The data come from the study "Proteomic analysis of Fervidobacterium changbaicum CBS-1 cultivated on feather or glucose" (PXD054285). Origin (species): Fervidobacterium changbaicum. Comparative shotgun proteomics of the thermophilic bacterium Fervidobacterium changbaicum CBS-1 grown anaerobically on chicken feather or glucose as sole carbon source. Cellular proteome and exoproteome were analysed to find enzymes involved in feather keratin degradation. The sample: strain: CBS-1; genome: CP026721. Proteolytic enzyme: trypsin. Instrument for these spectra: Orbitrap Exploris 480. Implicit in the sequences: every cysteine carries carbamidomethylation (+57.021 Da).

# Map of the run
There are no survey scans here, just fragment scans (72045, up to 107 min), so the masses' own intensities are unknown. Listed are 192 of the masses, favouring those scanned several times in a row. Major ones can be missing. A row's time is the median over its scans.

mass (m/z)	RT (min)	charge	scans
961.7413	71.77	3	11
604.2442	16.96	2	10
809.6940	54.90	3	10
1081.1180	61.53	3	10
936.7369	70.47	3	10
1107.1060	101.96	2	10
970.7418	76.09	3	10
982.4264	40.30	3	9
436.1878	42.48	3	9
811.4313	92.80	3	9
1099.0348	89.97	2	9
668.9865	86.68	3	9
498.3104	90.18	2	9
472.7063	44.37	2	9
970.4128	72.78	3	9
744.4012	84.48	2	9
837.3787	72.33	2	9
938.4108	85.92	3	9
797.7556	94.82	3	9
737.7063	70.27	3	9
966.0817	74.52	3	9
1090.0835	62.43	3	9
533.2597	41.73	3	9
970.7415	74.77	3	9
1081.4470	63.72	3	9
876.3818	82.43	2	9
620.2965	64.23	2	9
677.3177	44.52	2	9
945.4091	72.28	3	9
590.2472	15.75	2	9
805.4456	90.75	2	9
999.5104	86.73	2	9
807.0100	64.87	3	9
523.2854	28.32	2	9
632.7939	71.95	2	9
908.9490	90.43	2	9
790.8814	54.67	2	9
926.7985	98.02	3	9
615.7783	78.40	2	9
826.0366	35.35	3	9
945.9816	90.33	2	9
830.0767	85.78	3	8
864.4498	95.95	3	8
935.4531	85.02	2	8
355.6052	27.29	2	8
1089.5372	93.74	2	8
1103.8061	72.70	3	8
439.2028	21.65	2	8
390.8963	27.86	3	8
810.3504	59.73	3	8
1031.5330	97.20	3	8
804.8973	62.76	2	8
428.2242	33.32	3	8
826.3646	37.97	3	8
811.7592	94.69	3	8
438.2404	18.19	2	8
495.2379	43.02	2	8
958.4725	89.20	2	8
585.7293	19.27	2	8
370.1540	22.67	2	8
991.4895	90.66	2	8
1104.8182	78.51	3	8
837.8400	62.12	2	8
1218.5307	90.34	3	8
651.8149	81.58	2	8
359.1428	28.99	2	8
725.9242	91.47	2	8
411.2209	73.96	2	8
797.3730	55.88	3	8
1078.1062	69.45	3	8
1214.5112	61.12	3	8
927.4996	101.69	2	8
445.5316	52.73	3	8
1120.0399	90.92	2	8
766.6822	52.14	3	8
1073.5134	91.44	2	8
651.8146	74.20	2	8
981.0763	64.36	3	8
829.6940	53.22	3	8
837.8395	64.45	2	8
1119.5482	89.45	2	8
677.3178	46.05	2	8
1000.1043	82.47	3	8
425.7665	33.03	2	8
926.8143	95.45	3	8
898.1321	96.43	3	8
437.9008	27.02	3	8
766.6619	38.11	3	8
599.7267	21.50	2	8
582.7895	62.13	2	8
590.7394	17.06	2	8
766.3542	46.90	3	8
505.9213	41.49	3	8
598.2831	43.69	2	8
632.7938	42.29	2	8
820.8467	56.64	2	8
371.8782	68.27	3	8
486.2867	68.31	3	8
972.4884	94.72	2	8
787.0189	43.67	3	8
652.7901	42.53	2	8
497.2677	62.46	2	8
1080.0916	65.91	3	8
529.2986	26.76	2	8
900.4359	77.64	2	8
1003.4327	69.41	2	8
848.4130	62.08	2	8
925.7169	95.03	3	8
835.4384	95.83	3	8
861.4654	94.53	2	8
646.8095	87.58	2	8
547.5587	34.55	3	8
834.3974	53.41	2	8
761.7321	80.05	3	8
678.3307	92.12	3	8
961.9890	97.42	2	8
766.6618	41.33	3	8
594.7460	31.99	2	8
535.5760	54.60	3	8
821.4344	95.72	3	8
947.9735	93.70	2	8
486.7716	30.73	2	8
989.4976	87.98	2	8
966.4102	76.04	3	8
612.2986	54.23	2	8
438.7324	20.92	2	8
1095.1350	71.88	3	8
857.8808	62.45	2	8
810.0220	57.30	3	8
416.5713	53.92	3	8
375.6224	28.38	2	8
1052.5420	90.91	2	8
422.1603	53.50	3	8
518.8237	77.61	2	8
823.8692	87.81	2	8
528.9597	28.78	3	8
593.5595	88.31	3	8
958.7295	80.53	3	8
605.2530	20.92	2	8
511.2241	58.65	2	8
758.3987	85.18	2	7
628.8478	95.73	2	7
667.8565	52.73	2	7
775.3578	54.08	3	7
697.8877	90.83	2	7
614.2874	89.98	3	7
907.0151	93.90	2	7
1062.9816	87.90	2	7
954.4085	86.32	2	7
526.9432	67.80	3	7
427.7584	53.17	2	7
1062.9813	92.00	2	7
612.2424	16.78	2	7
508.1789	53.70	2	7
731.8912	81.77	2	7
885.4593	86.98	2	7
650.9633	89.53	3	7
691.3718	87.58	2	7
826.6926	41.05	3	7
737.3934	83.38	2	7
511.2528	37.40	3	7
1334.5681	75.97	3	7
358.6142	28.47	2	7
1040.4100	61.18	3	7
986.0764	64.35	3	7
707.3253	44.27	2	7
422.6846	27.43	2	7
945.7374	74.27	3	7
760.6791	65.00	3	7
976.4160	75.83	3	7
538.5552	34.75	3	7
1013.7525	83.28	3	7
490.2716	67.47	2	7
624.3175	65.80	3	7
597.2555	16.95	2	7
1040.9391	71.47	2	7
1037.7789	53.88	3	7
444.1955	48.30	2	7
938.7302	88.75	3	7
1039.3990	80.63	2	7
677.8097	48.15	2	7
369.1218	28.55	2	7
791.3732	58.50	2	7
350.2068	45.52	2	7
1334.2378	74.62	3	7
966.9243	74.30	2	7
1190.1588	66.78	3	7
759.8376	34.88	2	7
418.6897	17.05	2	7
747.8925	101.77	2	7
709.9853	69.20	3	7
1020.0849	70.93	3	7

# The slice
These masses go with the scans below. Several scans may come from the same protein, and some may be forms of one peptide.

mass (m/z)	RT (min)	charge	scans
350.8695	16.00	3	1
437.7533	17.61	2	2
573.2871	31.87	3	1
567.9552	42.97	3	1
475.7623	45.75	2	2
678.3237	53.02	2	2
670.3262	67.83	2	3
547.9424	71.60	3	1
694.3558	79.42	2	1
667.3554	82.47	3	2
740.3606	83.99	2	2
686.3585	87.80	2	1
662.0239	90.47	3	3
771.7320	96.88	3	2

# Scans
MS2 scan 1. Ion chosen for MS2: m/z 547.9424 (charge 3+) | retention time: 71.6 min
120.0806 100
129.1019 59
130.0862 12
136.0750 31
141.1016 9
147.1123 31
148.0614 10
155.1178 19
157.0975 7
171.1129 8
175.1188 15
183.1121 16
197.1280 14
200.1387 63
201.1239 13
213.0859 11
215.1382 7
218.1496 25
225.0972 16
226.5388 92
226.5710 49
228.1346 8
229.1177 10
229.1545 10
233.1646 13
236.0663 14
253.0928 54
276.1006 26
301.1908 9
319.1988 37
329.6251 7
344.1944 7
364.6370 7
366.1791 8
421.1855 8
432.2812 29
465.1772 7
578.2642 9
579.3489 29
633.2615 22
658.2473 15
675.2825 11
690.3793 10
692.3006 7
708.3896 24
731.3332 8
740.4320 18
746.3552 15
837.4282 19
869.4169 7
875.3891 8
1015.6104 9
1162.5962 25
Best hit: NIDHPDIEEFITAK [firm]
Ion assignments: 120.0806: immonium F, 200.1387: a2, 129.1019: y1-H2O, 253.0928: internal DH, 319.1988: y3, 147.1123: y1, 432.2812: y4, 579.3489: y5, 1162.5962: y10, 218.1496: y2, 708.3896: y6, 837.4282: y7, 225.0972: internal DH-CO, 197.1280: internal IT-H2O, 201.1239: y2-NH3, 130.0862: y1-NH3, 213.0859: internal PD, 229.1177: internal ID, 690.3793: y6-H2O, 301.1908: y3-H2O, 366.1791: internal IDH, 228.1346: b2, 692.3006: b6, 215.1382: internal IT

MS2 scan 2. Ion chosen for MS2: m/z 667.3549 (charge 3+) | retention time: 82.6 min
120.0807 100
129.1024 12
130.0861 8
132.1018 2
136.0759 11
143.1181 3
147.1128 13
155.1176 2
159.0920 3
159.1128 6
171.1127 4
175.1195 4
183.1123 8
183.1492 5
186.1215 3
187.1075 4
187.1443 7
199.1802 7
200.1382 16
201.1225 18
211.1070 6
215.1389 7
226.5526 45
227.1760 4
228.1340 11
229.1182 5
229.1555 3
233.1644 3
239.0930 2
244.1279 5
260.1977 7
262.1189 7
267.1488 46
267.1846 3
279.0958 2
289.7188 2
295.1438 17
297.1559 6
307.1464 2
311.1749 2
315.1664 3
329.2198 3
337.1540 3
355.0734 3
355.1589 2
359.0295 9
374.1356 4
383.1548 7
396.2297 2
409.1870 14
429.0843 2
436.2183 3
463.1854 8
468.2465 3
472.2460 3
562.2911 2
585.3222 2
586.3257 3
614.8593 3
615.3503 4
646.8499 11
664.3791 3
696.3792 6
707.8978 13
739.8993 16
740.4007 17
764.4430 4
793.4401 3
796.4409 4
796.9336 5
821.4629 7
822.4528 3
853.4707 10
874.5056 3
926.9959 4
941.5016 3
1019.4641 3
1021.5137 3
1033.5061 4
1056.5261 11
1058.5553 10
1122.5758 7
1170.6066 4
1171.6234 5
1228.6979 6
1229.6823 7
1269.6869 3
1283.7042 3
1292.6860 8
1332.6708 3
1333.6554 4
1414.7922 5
Best hit: FFNISVGITM(ox)SREELLK [firm]
Ion assignments: 120.0807: immonium F, 267.1488: a2, 740.4007: y13^2 iso1, 295.1438: b2, 739.8993: y13^2, 409.1870: b3, 707.8978: y13-CH4SO^2, 147.1128: y1, 129.1024: y1-H2O, 646.8499: y11^2, 853.4707: y15^2, 1292.6860: y11, 130.0861: y1-NH3, 187.1443: y3^2, 821.4629: y15-CH4SO^2, 1122.5758: y9, 260.1977: y2, 1228.6979: y11-CH4SO, 696.3792: y12^2, 297.1559: internal NIS-H2O, 244.1279: internal SVG, 1414.7922: y13-CH4SO, 926.9959: y16^2, 796.4409: y14^2, 764.4430: y14-CH4SO^2, 664.3791: y12-CH4SO^2, 874.5056: y7, 315.1664: internal NIS

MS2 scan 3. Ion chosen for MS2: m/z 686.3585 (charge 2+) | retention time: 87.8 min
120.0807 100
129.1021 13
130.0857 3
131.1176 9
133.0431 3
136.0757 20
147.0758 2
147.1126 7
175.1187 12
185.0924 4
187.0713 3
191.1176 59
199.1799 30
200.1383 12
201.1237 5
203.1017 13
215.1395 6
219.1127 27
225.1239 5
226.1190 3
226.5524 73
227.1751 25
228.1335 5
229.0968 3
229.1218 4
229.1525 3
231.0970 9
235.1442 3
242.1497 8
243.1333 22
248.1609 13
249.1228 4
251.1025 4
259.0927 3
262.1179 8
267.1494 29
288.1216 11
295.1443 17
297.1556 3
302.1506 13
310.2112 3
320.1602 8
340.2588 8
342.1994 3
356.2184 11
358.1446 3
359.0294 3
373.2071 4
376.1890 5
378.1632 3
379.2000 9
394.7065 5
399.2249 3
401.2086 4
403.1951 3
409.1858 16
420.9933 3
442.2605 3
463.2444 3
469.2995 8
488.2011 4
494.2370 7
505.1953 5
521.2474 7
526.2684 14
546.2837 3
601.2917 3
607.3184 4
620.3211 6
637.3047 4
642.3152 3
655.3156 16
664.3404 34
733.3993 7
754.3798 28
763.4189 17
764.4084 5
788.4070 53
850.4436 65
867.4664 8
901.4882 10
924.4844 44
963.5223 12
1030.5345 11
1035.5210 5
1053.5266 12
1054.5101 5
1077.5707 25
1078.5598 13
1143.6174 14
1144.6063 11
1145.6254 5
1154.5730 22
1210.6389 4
Against scan 2, the neutral mass is about 628.34 Da lighter. Recurring here: scan 2's b2 and b3. Shifted by that mass: that scan's y9 to 494.2370 (y4 here), y11 to 664.3404 (y6 here).
Best hit: FFNISVGITMSR [firm]
Ion assignments: 120.0807: immonium F, 850.4436: y8, 664.3404: y6, 267.1494: a2, 1077.5707: y10, 763.4189: y7, 295.1443: b2, 409.1858: b3, 963.5223: y9, 175.1187: y1, 494.2370: y4, 373.2071: y7-H2O^2, 607.3184: y5
Probable second peptide in the scan: AFTEGIVEFMTK (2+), giving 147.1126: y1, 219.1127: b2, 248.1609: y2, 320.1602: b3, 379.2000: y3, 526.2684: y4, 754.3798: y6, 867.4664: y7, 924.4844: y8, 1053.5266: y9, 1154.5730: y10

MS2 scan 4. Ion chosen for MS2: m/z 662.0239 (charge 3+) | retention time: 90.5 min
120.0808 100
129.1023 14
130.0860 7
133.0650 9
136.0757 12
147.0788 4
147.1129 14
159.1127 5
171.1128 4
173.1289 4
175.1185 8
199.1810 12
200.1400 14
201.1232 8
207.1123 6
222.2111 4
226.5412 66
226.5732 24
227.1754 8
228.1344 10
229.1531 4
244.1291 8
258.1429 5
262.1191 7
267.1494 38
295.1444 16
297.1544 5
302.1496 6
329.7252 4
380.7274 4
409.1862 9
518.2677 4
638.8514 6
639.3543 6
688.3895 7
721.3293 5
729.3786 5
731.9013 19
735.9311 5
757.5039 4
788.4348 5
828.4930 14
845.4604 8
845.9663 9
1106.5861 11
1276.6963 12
Against scan 2, this peptide measures about 15.99 Da lighter. Shared peaks include scan 2's b2, b3 and y1. Shifted by that mass, divided by the ion's charge: scan 2's y9 to 1106.5861, y11 to 1276.6963, y11^2 to 638.8514, y12^2 to 688.3895, y13^2 to 731.9013.
Best hit: FFNISVGITMSREELLK [good]
Ion assignments: 120.0808: immonium F, 267.1494: a2, 731.9013: y13^2, 295.1444: b2, 129.1023: y1-H2O, 200.1400: internal NI-CO, 147.1129: y1, 1276.6963: y11, 199.1810: internal LL-CO, 1106.5861: y9, 228.1344: internal NI, 845.9663: y15^2 iso1, 409.1862: b3, 201.1232: internal IS, 227.1754: internal LL, 845.4604: y15^2, 244.1291: internal SVG, 262.1191: internal FN, 130.0860: y1-NH3, 688.3895: y12^2, 639.3543: y11^2 iso1, 638.8514: y11^2, 788.4348: y14^2, 171.1128: internal GI, 173.1289: internal IS-CO

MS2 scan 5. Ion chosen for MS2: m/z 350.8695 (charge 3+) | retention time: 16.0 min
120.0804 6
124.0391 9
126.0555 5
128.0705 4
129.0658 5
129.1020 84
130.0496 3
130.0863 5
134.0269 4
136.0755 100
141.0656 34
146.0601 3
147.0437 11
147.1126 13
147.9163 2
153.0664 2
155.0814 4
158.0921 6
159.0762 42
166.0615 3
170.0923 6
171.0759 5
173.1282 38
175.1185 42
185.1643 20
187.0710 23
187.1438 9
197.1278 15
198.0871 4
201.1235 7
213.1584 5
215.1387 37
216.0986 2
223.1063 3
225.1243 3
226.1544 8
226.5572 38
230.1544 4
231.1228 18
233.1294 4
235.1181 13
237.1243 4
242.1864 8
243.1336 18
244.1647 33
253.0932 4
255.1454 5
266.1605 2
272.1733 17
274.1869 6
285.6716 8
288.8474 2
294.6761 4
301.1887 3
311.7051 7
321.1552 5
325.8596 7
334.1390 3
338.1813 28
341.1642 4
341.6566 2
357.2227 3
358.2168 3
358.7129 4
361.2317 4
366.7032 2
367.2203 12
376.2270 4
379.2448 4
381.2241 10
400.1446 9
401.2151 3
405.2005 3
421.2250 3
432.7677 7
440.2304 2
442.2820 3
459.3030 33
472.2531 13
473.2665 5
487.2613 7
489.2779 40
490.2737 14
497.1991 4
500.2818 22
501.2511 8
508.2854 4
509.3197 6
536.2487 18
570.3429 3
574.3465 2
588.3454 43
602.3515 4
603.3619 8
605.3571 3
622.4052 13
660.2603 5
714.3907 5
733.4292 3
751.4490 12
Best hit: GEIELKHPK [firm]
Ion assignments: 129.1020: y1-H2O, 159.0762: a2, 244.1647: y2, 187.0710: b2, 622.4052: y5, 147.1126: y1, 367.2203: y6-H2O^2, 751.4490: y6, 381.2241: y3, 226.1544: y2-H2O, 432.7677: y7^2, 311.7051: y5^2, 509.3197: y4, 130.0863: y1-NH3, 376.2270: y6^2, 733.4292: y6-H2O, 288.8474: y7^3

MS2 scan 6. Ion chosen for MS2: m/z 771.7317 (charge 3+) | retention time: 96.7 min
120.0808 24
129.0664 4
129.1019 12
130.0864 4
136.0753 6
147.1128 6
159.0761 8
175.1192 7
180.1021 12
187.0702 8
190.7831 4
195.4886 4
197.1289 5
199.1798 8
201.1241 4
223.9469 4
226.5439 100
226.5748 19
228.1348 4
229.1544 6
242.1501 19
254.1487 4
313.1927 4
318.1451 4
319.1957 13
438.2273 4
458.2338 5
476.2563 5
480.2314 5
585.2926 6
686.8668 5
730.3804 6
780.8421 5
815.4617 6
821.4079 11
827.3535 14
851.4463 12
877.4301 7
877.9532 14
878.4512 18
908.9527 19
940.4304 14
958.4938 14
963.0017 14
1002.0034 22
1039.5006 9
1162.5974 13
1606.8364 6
Compared with scan 1, the neutral mass is about 671.37 Da heavier. Shared peaks include scan 1's y1, y3 and y10.
Best hit: GALM(ox)GILNIDHPDIEEFITAK [good]
Ion assignments: 120.0808: immonium F, 242.1501: b3, 878.4512: y15^2 iso1, 877.9532: y15^2, 963.0017: y17^2, 1162.5974: y10, 319.1957: y3, 129.1019: y1-H2O, 821.4079: y14^2, 147.1128: y1, 130.0864: y1-NH3, 129.0664: b2, 201.1241: y2-NH3, 318.1451: internal LM(ox)G

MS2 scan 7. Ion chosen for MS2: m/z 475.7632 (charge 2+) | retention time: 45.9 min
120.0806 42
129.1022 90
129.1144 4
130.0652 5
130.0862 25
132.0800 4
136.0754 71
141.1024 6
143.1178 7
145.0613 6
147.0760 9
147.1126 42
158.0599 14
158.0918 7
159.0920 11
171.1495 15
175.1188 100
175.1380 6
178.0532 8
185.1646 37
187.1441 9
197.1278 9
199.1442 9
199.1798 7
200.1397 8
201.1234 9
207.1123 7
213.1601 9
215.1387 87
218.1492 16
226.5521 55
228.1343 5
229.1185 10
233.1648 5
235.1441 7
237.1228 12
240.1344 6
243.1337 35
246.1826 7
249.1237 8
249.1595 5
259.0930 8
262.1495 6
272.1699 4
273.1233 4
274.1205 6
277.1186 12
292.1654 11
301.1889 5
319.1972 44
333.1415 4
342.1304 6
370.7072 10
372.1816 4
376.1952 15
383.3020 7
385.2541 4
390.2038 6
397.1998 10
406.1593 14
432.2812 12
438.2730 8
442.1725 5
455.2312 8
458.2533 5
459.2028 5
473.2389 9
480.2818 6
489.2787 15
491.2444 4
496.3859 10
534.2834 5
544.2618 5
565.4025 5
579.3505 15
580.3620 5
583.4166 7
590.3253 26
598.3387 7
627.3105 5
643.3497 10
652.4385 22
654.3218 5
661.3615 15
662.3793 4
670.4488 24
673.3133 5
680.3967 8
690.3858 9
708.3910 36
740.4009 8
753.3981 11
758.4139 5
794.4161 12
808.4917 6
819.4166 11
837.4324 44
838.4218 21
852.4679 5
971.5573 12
Relative to scan 1, the neutral mass is about 691.29 Da lighter. Shared peaks include scan 1's y1, y2, y3, y4, y5, y6 and y7.
Best hit: IEEFITAK [firm]
Ion assignments: 129.1022: y1-H2O, 215.1387: a2, 837.4324: y7, 319.1972: y3, 147.1126: y1, 120.0806: immonium F, 708.3910: y6, 243.1337: b2, 130.0862: y1-NH3, 218.1492: y2, 579.3505: y5, 406.1593: internal EEF, 432.2812: y4, 819.4166: y7-H2O, 201.1234: y2-NH3, 690.3858: y6-H2O, 200.1397: y2-H2O, 390.2038: internal EFI, 301.1889: y3-H2O

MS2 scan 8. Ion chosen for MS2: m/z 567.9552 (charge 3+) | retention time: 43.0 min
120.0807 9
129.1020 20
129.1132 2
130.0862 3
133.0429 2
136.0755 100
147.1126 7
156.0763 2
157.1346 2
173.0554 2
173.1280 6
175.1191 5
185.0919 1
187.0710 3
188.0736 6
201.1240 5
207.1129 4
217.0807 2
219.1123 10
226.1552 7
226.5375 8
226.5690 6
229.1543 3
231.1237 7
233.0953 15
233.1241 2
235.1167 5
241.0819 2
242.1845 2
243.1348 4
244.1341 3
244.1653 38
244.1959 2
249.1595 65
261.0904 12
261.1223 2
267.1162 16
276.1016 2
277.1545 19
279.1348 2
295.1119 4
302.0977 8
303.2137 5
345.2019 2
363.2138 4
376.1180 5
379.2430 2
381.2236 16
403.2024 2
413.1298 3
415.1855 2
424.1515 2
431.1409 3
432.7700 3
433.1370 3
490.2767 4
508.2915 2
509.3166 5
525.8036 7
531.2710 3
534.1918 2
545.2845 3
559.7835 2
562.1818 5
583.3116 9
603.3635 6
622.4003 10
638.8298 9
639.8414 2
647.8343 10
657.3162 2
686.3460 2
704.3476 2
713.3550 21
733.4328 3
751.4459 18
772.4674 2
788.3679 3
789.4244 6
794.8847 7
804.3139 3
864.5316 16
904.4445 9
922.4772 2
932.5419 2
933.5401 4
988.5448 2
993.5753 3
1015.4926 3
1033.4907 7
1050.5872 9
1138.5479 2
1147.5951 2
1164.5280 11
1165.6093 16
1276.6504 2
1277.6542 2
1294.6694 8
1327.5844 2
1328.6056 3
Compared with scan 5, the neutral mass is about 651.26 Da heavier. Shared peaks include scan 5's y1, y2, y3, y4, y5, y6 and y7^2.
Best hit: LYMEDGEIELKHPK [firm]
Ion assignments: 136.0755: immonium Y, 249.1595: a2, 244.1653: y2, 713.3550: y12^2, 129.1020: y1-H2O, 277.1545: b2, 751.4459: y6, 267.1162: internal YM-CO, 1165.6093: y10, 864.5316: y7, 381.2236: y3, 233.0953: internal ME-CO, 261.0904: internal ME, 622.4003: y5, 647.8343: y11^2, 583.3116: y10^2, 638.8298: y11-H2O^2, 1050.5872: y9, 1294.6694: y11, 302.0977: internal EDG, 226.1552: y2-H2O, 525.8036: y9^2, 147.1126: y1, 794.8847: y13^2, 235.1167: internal HP, 509.3166: y4, 376.1180: internal MED, 363.2138: y3-H2O, 295.1119: internal YM, 243.1348: internal EI, 993.5753: y8, 733.4328: y6-H2O, 130.0862: y1-NH3, 431.1409: internal EDGE, 433.1370: internal MEDG, 187.0710: internal GE, 432.7700: y7^2, 242.1845: internal LK, 1277.6542: y11-NH3, 704.3476: y12-H2O^2, 1147.5951: y10-H2O, 1276.6504: y11-H2O, 424.1515: internal YME, 173.0554: internal DG, 379.2430: internal LKH

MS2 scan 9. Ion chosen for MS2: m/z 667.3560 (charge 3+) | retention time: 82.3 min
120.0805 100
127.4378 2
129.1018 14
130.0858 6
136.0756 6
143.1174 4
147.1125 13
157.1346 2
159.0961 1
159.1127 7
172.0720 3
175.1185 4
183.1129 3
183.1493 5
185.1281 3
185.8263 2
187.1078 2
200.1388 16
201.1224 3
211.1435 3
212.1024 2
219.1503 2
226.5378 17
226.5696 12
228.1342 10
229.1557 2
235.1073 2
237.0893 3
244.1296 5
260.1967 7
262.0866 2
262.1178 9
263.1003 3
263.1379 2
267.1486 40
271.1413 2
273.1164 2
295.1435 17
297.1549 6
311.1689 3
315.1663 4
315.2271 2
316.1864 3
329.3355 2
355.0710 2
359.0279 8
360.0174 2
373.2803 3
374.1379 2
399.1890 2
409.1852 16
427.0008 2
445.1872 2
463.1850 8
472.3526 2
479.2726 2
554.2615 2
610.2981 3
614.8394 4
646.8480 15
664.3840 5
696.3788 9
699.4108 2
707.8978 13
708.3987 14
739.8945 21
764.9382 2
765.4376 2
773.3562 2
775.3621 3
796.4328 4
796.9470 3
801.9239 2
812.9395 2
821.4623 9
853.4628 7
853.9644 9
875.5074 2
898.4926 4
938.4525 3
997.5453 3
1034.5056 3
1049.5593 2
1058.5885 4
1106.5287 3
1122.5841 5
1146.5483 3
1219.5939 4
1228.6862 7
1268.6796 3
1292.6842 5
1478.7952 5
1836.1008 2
Same precursor as scan 2 and at about the same time. Shared peaks include that scan's y2, y9, y11, y11^2, y12^2, y13^2, y14^2 and y15^2.
Best hit: FFNISVGITM(ox)SREELLK [firm]
Ion assignments: 120.0805: immonium F, 267.1486: a2, 739.8945: y13^2, 295.1435: b2, 200.1388: internal NI-CO, 409.1852: b3, 646.8480: y11^2, 129.1018: y1-H2O, 708.3987: y13-CH4SO^2 iso1, 707.8978: y13-CH4SO^2, 147.1125: y1, 228.1342: internal NI, 853.9644: y15^2 iso1, 821.4623: y15-CH4SO^2, 262.1178: internal FN, 696.3788: y12^2, 260.1967: y2, 159.1127: internal SV-CO, 853.4628: y15^2, 1228.6862: y11-CH4SO, 130.0858: y1-NH3, 297.1549: internal NIS-H2O, 1478.7952: y13, 1122.5841: y9, 244.1296: internal SVG, 1292.6842: y11, 664.3840: y12-CH4SO^2, 796.4328: y14^2, 1058.5885: y9-CH4SO, 315.1663: internal NIS, 373.2803: y3, 183.1129: internal IS-H2O, 316.1864: y5^2, 201.1224: internal IS, 187.1078: internal SV

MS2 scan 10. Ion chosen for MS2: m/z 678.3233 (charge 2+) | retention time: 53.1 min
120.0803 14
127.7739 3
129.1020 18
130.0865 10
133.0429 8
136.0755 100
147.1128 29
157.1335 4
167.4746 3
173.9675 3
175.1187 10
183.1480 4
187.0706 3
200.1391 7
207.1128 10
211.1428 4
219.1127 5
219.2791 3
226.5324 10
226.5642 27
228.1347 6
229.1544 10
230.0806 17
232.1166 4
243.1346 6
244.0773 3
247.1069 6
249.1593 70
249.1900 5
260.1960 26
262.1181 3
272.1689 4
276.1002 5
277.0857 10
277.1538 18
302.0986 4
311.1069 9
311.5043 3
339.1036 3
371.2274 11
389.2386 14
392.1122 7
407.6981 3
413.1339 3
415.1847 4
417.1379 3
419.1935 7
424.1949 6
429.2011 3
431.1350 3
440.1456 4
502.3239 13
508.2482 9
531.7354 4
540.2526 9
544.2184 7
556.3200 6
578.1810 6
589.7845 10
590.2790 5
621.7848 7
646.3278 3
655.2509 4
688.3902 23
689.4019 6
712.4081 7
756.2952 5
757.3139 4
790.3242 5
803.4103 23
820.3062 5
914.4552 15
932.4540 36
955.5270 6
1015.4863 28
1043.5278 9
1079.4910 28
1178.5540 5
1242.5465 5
Relative to scan 8, this peptide measures about 346.21 Da lighter. The peaks in common include that scan's b2 and y1. Moved by the same mass, divided by the ion's charge: scan 8's y12^2 to 540.2526 (y9^2 here), y13^2 to 621.7848 (y10^2 here).
Best hit: LYM(ox)EDGEIELK [firm]
Ion assignments: 136.0755: immonium Y, 249.1593: a2, 932.4540: y8, 147.1128: y1, 1079.4910: y9, 1015.4863: y9-CH4SO, 260.1960: y2, 688.3902: y6, 803.4103: y7, 277.1538: b2, 129.1020: y1-H2O, 914.4552: y8-H2O, 389.2386: y3, 502.3239: y4, 371.2274: y3-H2O, 277.0857: internal M(ox)E, 130.0865: y1-NH3, 589.7845: y10-CH4SO^2, 508.2482: y9-CH4SO^2, 540.2526: y9^2, 311.1069: internal YM(ox), 392.1122: internal M(ox)ED, 621.7848: y10^2, 424.1949: b3, 243.1346: internal EI, 1178.5540: y10-CH4SO, 790.3242: b7-CH4SO, 1242.5465: y10, 302.0986: internal EDG, 415.1847: internal DGEI, 440.1456: internal YM(ox)E, 531.7354: y9-NH3^2, 646.3278: precursor-CH4SO^2, 187.0706: internal GE

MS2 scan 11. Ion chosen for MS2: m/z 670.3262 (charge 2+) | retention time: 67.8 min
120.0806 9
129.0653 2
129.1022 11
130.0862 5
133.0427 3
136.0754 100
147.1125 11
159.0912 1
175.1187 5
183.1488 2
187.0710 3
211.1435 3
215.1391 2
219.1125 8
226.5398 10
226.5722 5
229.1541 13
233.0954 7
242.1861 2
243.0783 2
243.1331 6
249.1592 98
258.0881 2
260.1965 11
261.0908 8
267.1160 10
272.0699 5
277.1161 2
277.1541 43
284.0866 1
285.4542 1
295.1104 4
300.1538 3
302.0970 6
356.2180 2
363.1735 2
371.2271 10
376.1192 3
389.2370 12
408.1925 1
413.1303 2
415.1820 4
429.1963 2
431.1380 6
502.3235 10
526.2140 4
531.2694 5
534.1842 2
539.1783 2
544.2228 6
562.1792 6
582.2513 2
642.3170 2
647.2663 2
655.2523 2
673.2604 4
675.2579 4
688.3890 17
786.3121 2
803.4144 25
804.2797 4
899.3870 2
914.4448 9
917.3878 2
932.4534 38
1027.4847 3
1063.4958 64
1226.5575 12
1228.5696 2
Against scan 10, this peptide measures about 15.99 Da lighter. Shared peaks include scan 10's b2, y1, y2, y3, y4, y6, y7 and y8. Shifted by that mass: scan 10's b3 to 408.1925, y9 to 1063.4958, y10 to 1226.5575.
Best hit: LYMEDGEIELK [firm]
Ion assignments: 136.0754: immonium Y, 249.1592: a2, 1063.4958: y9, 277.1541: b2, 932.4534: y8, 803.4144: y7, 688.3890: y6, 389.2370: y3, 1226.5575: y10, 260.1965: y2, 129.1022: y1-H2O, 147.1125: y1, 502.3235: y4, 267.1160: internal YM-CO, 371.2271: y3-H2O, 914.4448: y8-H2O, 261.0908: internal ME, 233.0954: internal ME-CO, 243.1331: internal EI, 431.1380: internal EDGE, 302.0970: internal EDG, 130.0862: y1-NH3, 415.1820: internal DGEI, 295.1104: internal YM, 300.1538: internal GEI, 376.1192: internal MED, 187.0710: internal GE, 215.1391: internal EI-CO, 356.2180: internal IEL, 242.1861: y2-H2O, 539.1783: internal YMED, 243.0783: internal ME-H2O, 429.1963: internal GEIE, 408.1925: b3, 284.0866: internal EDG-H2O

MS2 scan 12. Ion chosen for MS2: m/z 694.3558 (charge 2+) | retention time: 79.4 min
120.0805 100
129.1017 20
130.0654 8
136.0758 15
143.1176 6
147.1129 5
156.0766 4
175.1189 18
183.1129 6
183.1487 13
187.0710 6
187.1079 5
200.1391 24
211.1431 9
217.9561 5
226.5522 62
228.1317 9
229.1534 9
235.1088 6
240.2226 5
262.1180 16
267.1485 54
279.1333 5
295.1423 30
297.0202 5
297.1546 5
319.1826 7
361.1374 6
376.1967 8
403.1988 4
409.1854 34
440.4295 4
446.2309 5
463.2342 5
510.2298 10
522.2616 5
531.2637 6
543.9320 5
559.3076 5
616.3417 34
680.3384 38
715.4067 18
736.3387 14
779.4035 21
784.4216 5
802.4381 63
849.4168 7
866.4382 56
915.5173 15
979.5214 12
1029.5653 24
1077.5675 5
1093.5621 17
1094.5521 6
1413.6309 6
Relative to scan 3, the neutral mass is about 15.99 Da heavier. Shared peaks include that scan's b2, b3 and y1. Shifted by that mass: scan 3's y4 to 510.2298, y6 to 680.3384, y7 to 779.4035, y8 to 866.4382, y10 to 1093.5621.
Best hit: FFNISVGITM(ox)SR [firm]
Ion assignments: 120.0805: immonium F, 802.4381: y8-CH4SO, 866.4382: y8, 267.1485: a2, 680.3384: y6, 616.3417: y6-CH4SO, 409.1854: b3, 295.1423: b2, 200.1391: internal NI-CO, 1029.5653: y10-CH4SO, 779.4035: y7, 715.4067: y7-CH4SO, 175.1189: y1, 1093.5621: y10, 262.1180: internal FN, 915.5173: y9-CH4SO, 979.5214: b9, 510.2298: y4, 228.1317: internal NI, 849.4168: y8-NH3, 187.1079: internal SV, 522.2616: b4, 446.2309: y4-CH4SO

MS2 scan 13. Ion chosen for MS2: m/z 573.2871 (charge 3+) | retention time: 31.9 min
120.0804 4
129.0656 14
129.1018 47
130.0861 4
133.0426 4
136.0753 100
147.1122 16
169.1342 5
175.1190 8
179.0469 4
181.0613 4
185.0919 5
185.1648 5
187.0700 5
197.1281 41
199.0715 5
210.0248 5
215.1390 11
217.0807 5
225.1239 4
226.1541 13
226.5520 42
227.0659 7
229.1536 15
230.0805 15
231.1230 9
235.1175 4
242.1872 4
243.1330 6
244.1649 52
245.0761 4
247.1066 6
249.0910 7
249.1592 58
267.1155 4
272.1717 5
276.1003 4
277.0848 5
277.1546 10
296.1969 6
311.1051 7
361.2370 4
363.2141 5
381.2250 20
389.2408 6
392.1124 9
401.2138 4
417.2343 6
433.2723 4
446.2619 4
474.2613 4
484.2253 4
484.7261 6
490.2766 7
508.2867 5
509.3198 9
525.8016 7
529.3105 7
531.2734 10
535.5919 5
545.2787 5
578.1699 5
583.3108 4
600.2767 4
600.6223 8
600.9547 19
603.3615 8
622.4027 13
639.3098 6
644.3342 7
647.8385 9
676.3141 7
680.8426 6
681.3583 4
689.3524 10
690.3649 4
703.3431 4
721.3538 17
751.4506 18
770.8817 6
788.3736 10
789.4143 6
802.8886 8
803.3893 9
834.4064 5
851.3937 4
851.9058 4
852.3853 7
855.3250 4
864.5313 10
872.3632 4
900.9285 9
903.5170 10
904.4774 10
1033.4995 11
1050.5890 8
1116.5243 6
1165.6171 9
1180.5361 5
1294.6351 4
Compared with scan 8, the neutral mass is about 16.00 Da heavier. Shared peaks include that scan's y5, y6, y7, y9, y9^2, y10, y10^2 and y11^2. Shifted by that mass, divided by the ion's charge: that scan's y12^2 to 721.3538, y13^2 to 802.8886.
Best hit: LYM(ox)EDGEIELKHPK [firm]
Ion assignments: 136.0753: immonium Y, 249.1592: a2, 244.1649: y2, 129.1018: y1-H2O, 381.2250: y3, 751.4506: y6, 721.3538: y12^2, 147.1122: y1, 622.4027: y5, 226.1541: y2-H2O, 277.1546: b2, 864.5313: y7, 689.3524: y12-CH4SO^2, 647.8385: y11^2, 1165.6171: y10, 803.3893: y13^2 iso1, 392.1124: internal M(ox)ED, 509.3198: y4, 802.8886: y13^2, 1050.5890: y9, 525.8016: y9^2, 639.3098: y11-NH3^2, 770.8817: y13-CH4SO^2, 363.2141: y3-H2O, 535.5919: y13^3, 508.2867: internal ELKH, 130.0861: y1-NH3, 583.3108: y10^2

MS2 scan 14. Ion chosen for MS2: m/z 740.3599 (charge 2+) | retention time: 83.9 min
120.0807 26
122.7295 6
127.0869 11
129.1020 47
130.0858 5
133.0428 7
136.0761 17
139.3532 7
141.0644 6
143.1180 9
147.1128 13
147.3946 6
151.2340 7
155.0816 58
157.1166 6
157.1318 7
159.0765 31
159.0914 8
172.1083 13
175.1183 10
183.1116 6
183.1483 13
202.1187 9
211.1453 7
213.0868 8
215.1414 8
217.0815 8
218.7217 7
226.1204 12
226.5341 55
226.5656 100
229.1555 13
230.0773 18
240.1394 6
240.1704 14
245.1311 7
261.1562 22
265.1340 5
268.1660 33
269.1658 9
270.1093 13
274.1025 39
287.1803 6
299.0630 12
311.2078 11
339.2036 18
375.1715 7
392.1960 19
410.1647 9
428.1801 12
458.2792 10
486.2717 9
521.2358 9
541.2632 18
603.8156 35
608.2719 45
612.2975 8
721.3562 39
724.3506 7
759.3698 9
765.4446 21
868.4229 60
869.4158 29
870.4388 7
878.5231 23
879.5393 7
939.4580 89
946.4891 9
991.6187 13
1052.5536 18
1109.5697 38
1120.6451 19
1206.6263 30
Best hit: TGDPGLAFLSEMNK [firm]
Ion assignments: 939.4580: y8, 868.4229: y7, 155.0816: internal PG, 129.1020: y1-H2O, 608.2719: y5, 274.1025: b3, 721.3562: y6, 1109.5697: y10, 603.8156: y11^2, 268.1660: internal PGL, 159.0765: b2, 1206.6263: y11, 120.0807: immonium F, 261.1562: y2, 392.1960: y3, 339.2036: internal PGLA, 1052.5536: y9, 541.2632: b6, 147.1128: y1, 270.1093: internal GDP, 428.1801: b5, 127.0869: internal PG-CO, 521.2358: y4, 486.2717: internal PGLAF, 759.3698: b8, 410.1647: b5-H2O, 612.2975: b7, 217.0815: internal SE, 213.0868: internal DP, 375.1715: y3-NH3, 141.0644: b2-H2O, 130.0858: y1-NH3

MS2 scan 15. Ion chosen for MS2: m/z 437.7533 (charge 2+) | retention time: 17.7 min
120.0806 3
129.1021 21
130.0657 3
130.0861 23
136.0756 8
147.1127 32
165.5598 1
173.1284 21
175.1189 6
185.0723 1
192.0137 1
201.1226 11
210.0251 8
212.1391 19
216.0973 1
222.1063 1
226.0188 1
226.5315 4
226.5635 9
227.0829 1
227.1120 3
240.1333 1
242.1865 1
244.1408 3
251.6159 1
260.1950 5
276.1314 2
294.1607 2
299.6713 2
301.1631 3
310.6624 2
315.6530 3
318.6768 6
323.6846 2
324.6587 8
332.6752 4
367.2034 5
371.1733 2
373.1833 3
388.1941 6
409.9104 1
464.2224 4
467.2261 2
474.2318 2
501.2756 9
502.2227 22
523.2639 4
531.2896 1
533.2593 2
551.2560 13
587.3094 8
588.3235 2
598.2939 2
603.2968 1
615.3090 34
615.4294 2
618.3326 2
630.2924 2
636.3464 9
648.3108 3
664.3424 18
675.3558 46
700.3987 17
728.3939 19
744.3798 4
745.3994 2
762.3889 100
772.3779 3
Best hit: SREELLK [good]; SREEILK [speculative]
Ion assignments (first sequence): 615.3090: b5, 147.1127: y1, 130.0861: y1-NH3, 502.2227: b4, 129.1021: y1-H2O, 728.3939: b6, 700.3987: a6, 260.1950: y2, 373.1833: b3, 227.1120: b2-NH3, 244.1408: b2, 474.2318: a4, 242.1865: y2-H2O, 251.6159: b4^2

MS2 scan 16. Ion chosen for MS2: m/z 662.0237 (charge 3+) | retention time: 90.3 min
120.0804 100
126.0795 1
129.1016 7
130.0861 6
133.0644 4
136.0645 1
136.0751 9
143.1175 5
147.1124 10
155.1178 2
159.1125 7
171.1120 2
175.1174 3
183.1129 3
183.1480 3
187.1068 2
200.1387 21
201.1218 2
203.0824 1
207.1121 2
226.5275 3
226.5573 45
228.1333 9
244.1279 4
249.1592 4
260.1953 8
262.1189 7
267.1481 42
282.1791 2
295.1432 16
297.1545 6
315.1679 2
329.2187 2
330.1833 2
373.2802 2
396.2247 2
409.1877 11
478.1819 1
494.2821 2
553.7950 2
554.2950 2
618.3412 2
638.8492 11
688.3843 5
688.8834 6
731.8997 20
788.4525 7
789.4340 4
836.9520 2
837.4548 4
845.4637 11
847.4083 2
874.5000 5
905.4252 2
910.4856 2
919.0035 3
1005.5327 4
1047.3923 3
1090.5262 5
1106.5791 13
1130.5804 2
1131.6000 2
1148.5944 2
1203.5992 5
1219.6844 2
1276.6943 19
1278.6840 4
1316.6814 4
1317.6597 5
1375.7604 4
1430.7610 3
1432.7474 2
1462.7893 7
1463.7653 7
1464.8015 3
Same precursor as scan 4 and at about the same time. Shared peaks include that scan's b3, y1, y9, y11, y11^2, y12^2, y13^2 and y15^2.
Best hit: FFNISVGITMSREELLK [firm]
Ion assignments: 120.0804: immonium F, 267.1481: a2, 200.1387: internal NI-CO, 731.8997: y13^2, 1276.6943: y11, 295.1432: b2, 1106.5791: y9, 845.4637: y15^2, 409.1877: b3, 638.8492: y11^2, 147.1124: y1, 228.1333: internal NI, 260.1953: y2, 1462.7893: y13, 262.1189: internal FN, 129.1016: y1-H2O, 159.1125: internal SV-CO, 297.1545: internal NIS-H2O, 130.0861: y1-NH3, 688.8834: y12^2 iso1, 688.3843: y12^2, 143.1175: internal GI-CO, 874.5000: y7, 1005.5327: y8, 837.4548: y15-NH3^2 iso1, 1375.7604: y12, 244.1279: internal SVG, 183.1129: internal IS-H2O, 919.0035: y16^2, 315.1679: internal NIS, 836.9520: y15-NH3^2, 1219.6844: y10, 187.1068: internal SV, 554.2950: y9^2 iso1, 910.4856: b16-H2O^2, 373.2802: y3, 553.7950: y9^2, 171.1120: internal GI, 201.1218: internal IS

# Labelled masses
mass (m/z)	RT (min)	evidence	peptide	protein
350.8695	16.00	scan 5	GEIELKHPK	Vitamin B12-dependent ribonucleotide reductase (A0ABX5QQ49)
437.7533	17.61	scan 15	SREELLK	Vitamin B12-dependent ribonucleotide reductase (A0ABX5QQ49)
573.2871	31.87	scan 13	LYM(ox)EDGEIELKHPK	Vitamin B12-dependent ribonucleotide reductase (A0ABX5QQ49)
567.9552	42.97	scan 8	LYMEDGEIELKHPK	Vitamin B12-dependent ribonucleotide reductase (A0ABX5QQ49)
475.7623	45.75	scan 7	IEEFITAK	Vitamin B12-dependent ribonucleotide reductase (A0ABX5QQ49)
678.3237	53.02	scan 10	LYM(ox)EDGEIELK	Vitamin B12-dependent ribonucleotide reductase (A0ABX5QQ49)
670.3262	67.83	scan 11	LYMEDGEIELK	Vitamin B12-dependent ribonucleotide reductase (A0ABX5QQ49)
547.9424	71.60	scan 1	NIDHPDIEEFITAK	Vitamin B12-dependent ribonucleotide reductase (A0ABX5QQ49)
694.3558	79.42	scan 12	FFNISVGITM(ox)SR	Vitamin B12-dependent ribonucleotide reductase (A0ABX5QQ49)
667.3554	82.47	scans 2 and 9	FFNISVGITM(ox)SREELLK	Vitamin B12-dependent ribonucleotide reductase (A0ABX5QQ49)
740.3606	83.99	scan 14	TGDPGLAFLSEMNK	Vitamin B12-dependent ribonucleotide reductase (A0ABX5QQ49)
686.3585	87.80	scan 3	FFNISVGITMSR	Vitamin B12-dependent ribonucleotide reductase (A0ABX5QQ49)
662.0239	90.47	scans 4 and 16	FFNISVGITMSREELLK	Vitamin B12-dependent ribonucleotide reductase (A0ABX5QQ49)
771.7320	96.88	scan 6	GALM(ox)GILNIDHPDIEEFITAK	Vitamin B12-dependent ribonucleotide reductase (A0ABX5QQ49)

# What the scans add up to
- Scans 1, 2, 3, 4, 5, 6, 7, 8, 9, 10, 11, 12, 13, 14, 15 and 16: 10 peptides of Vitamin B12-dependent ribonucleotide reductase (CBS1_01785, A0ABX5QQ49). These scans cover residues 218-238, 249-279 and 302-315 of its 844 residues.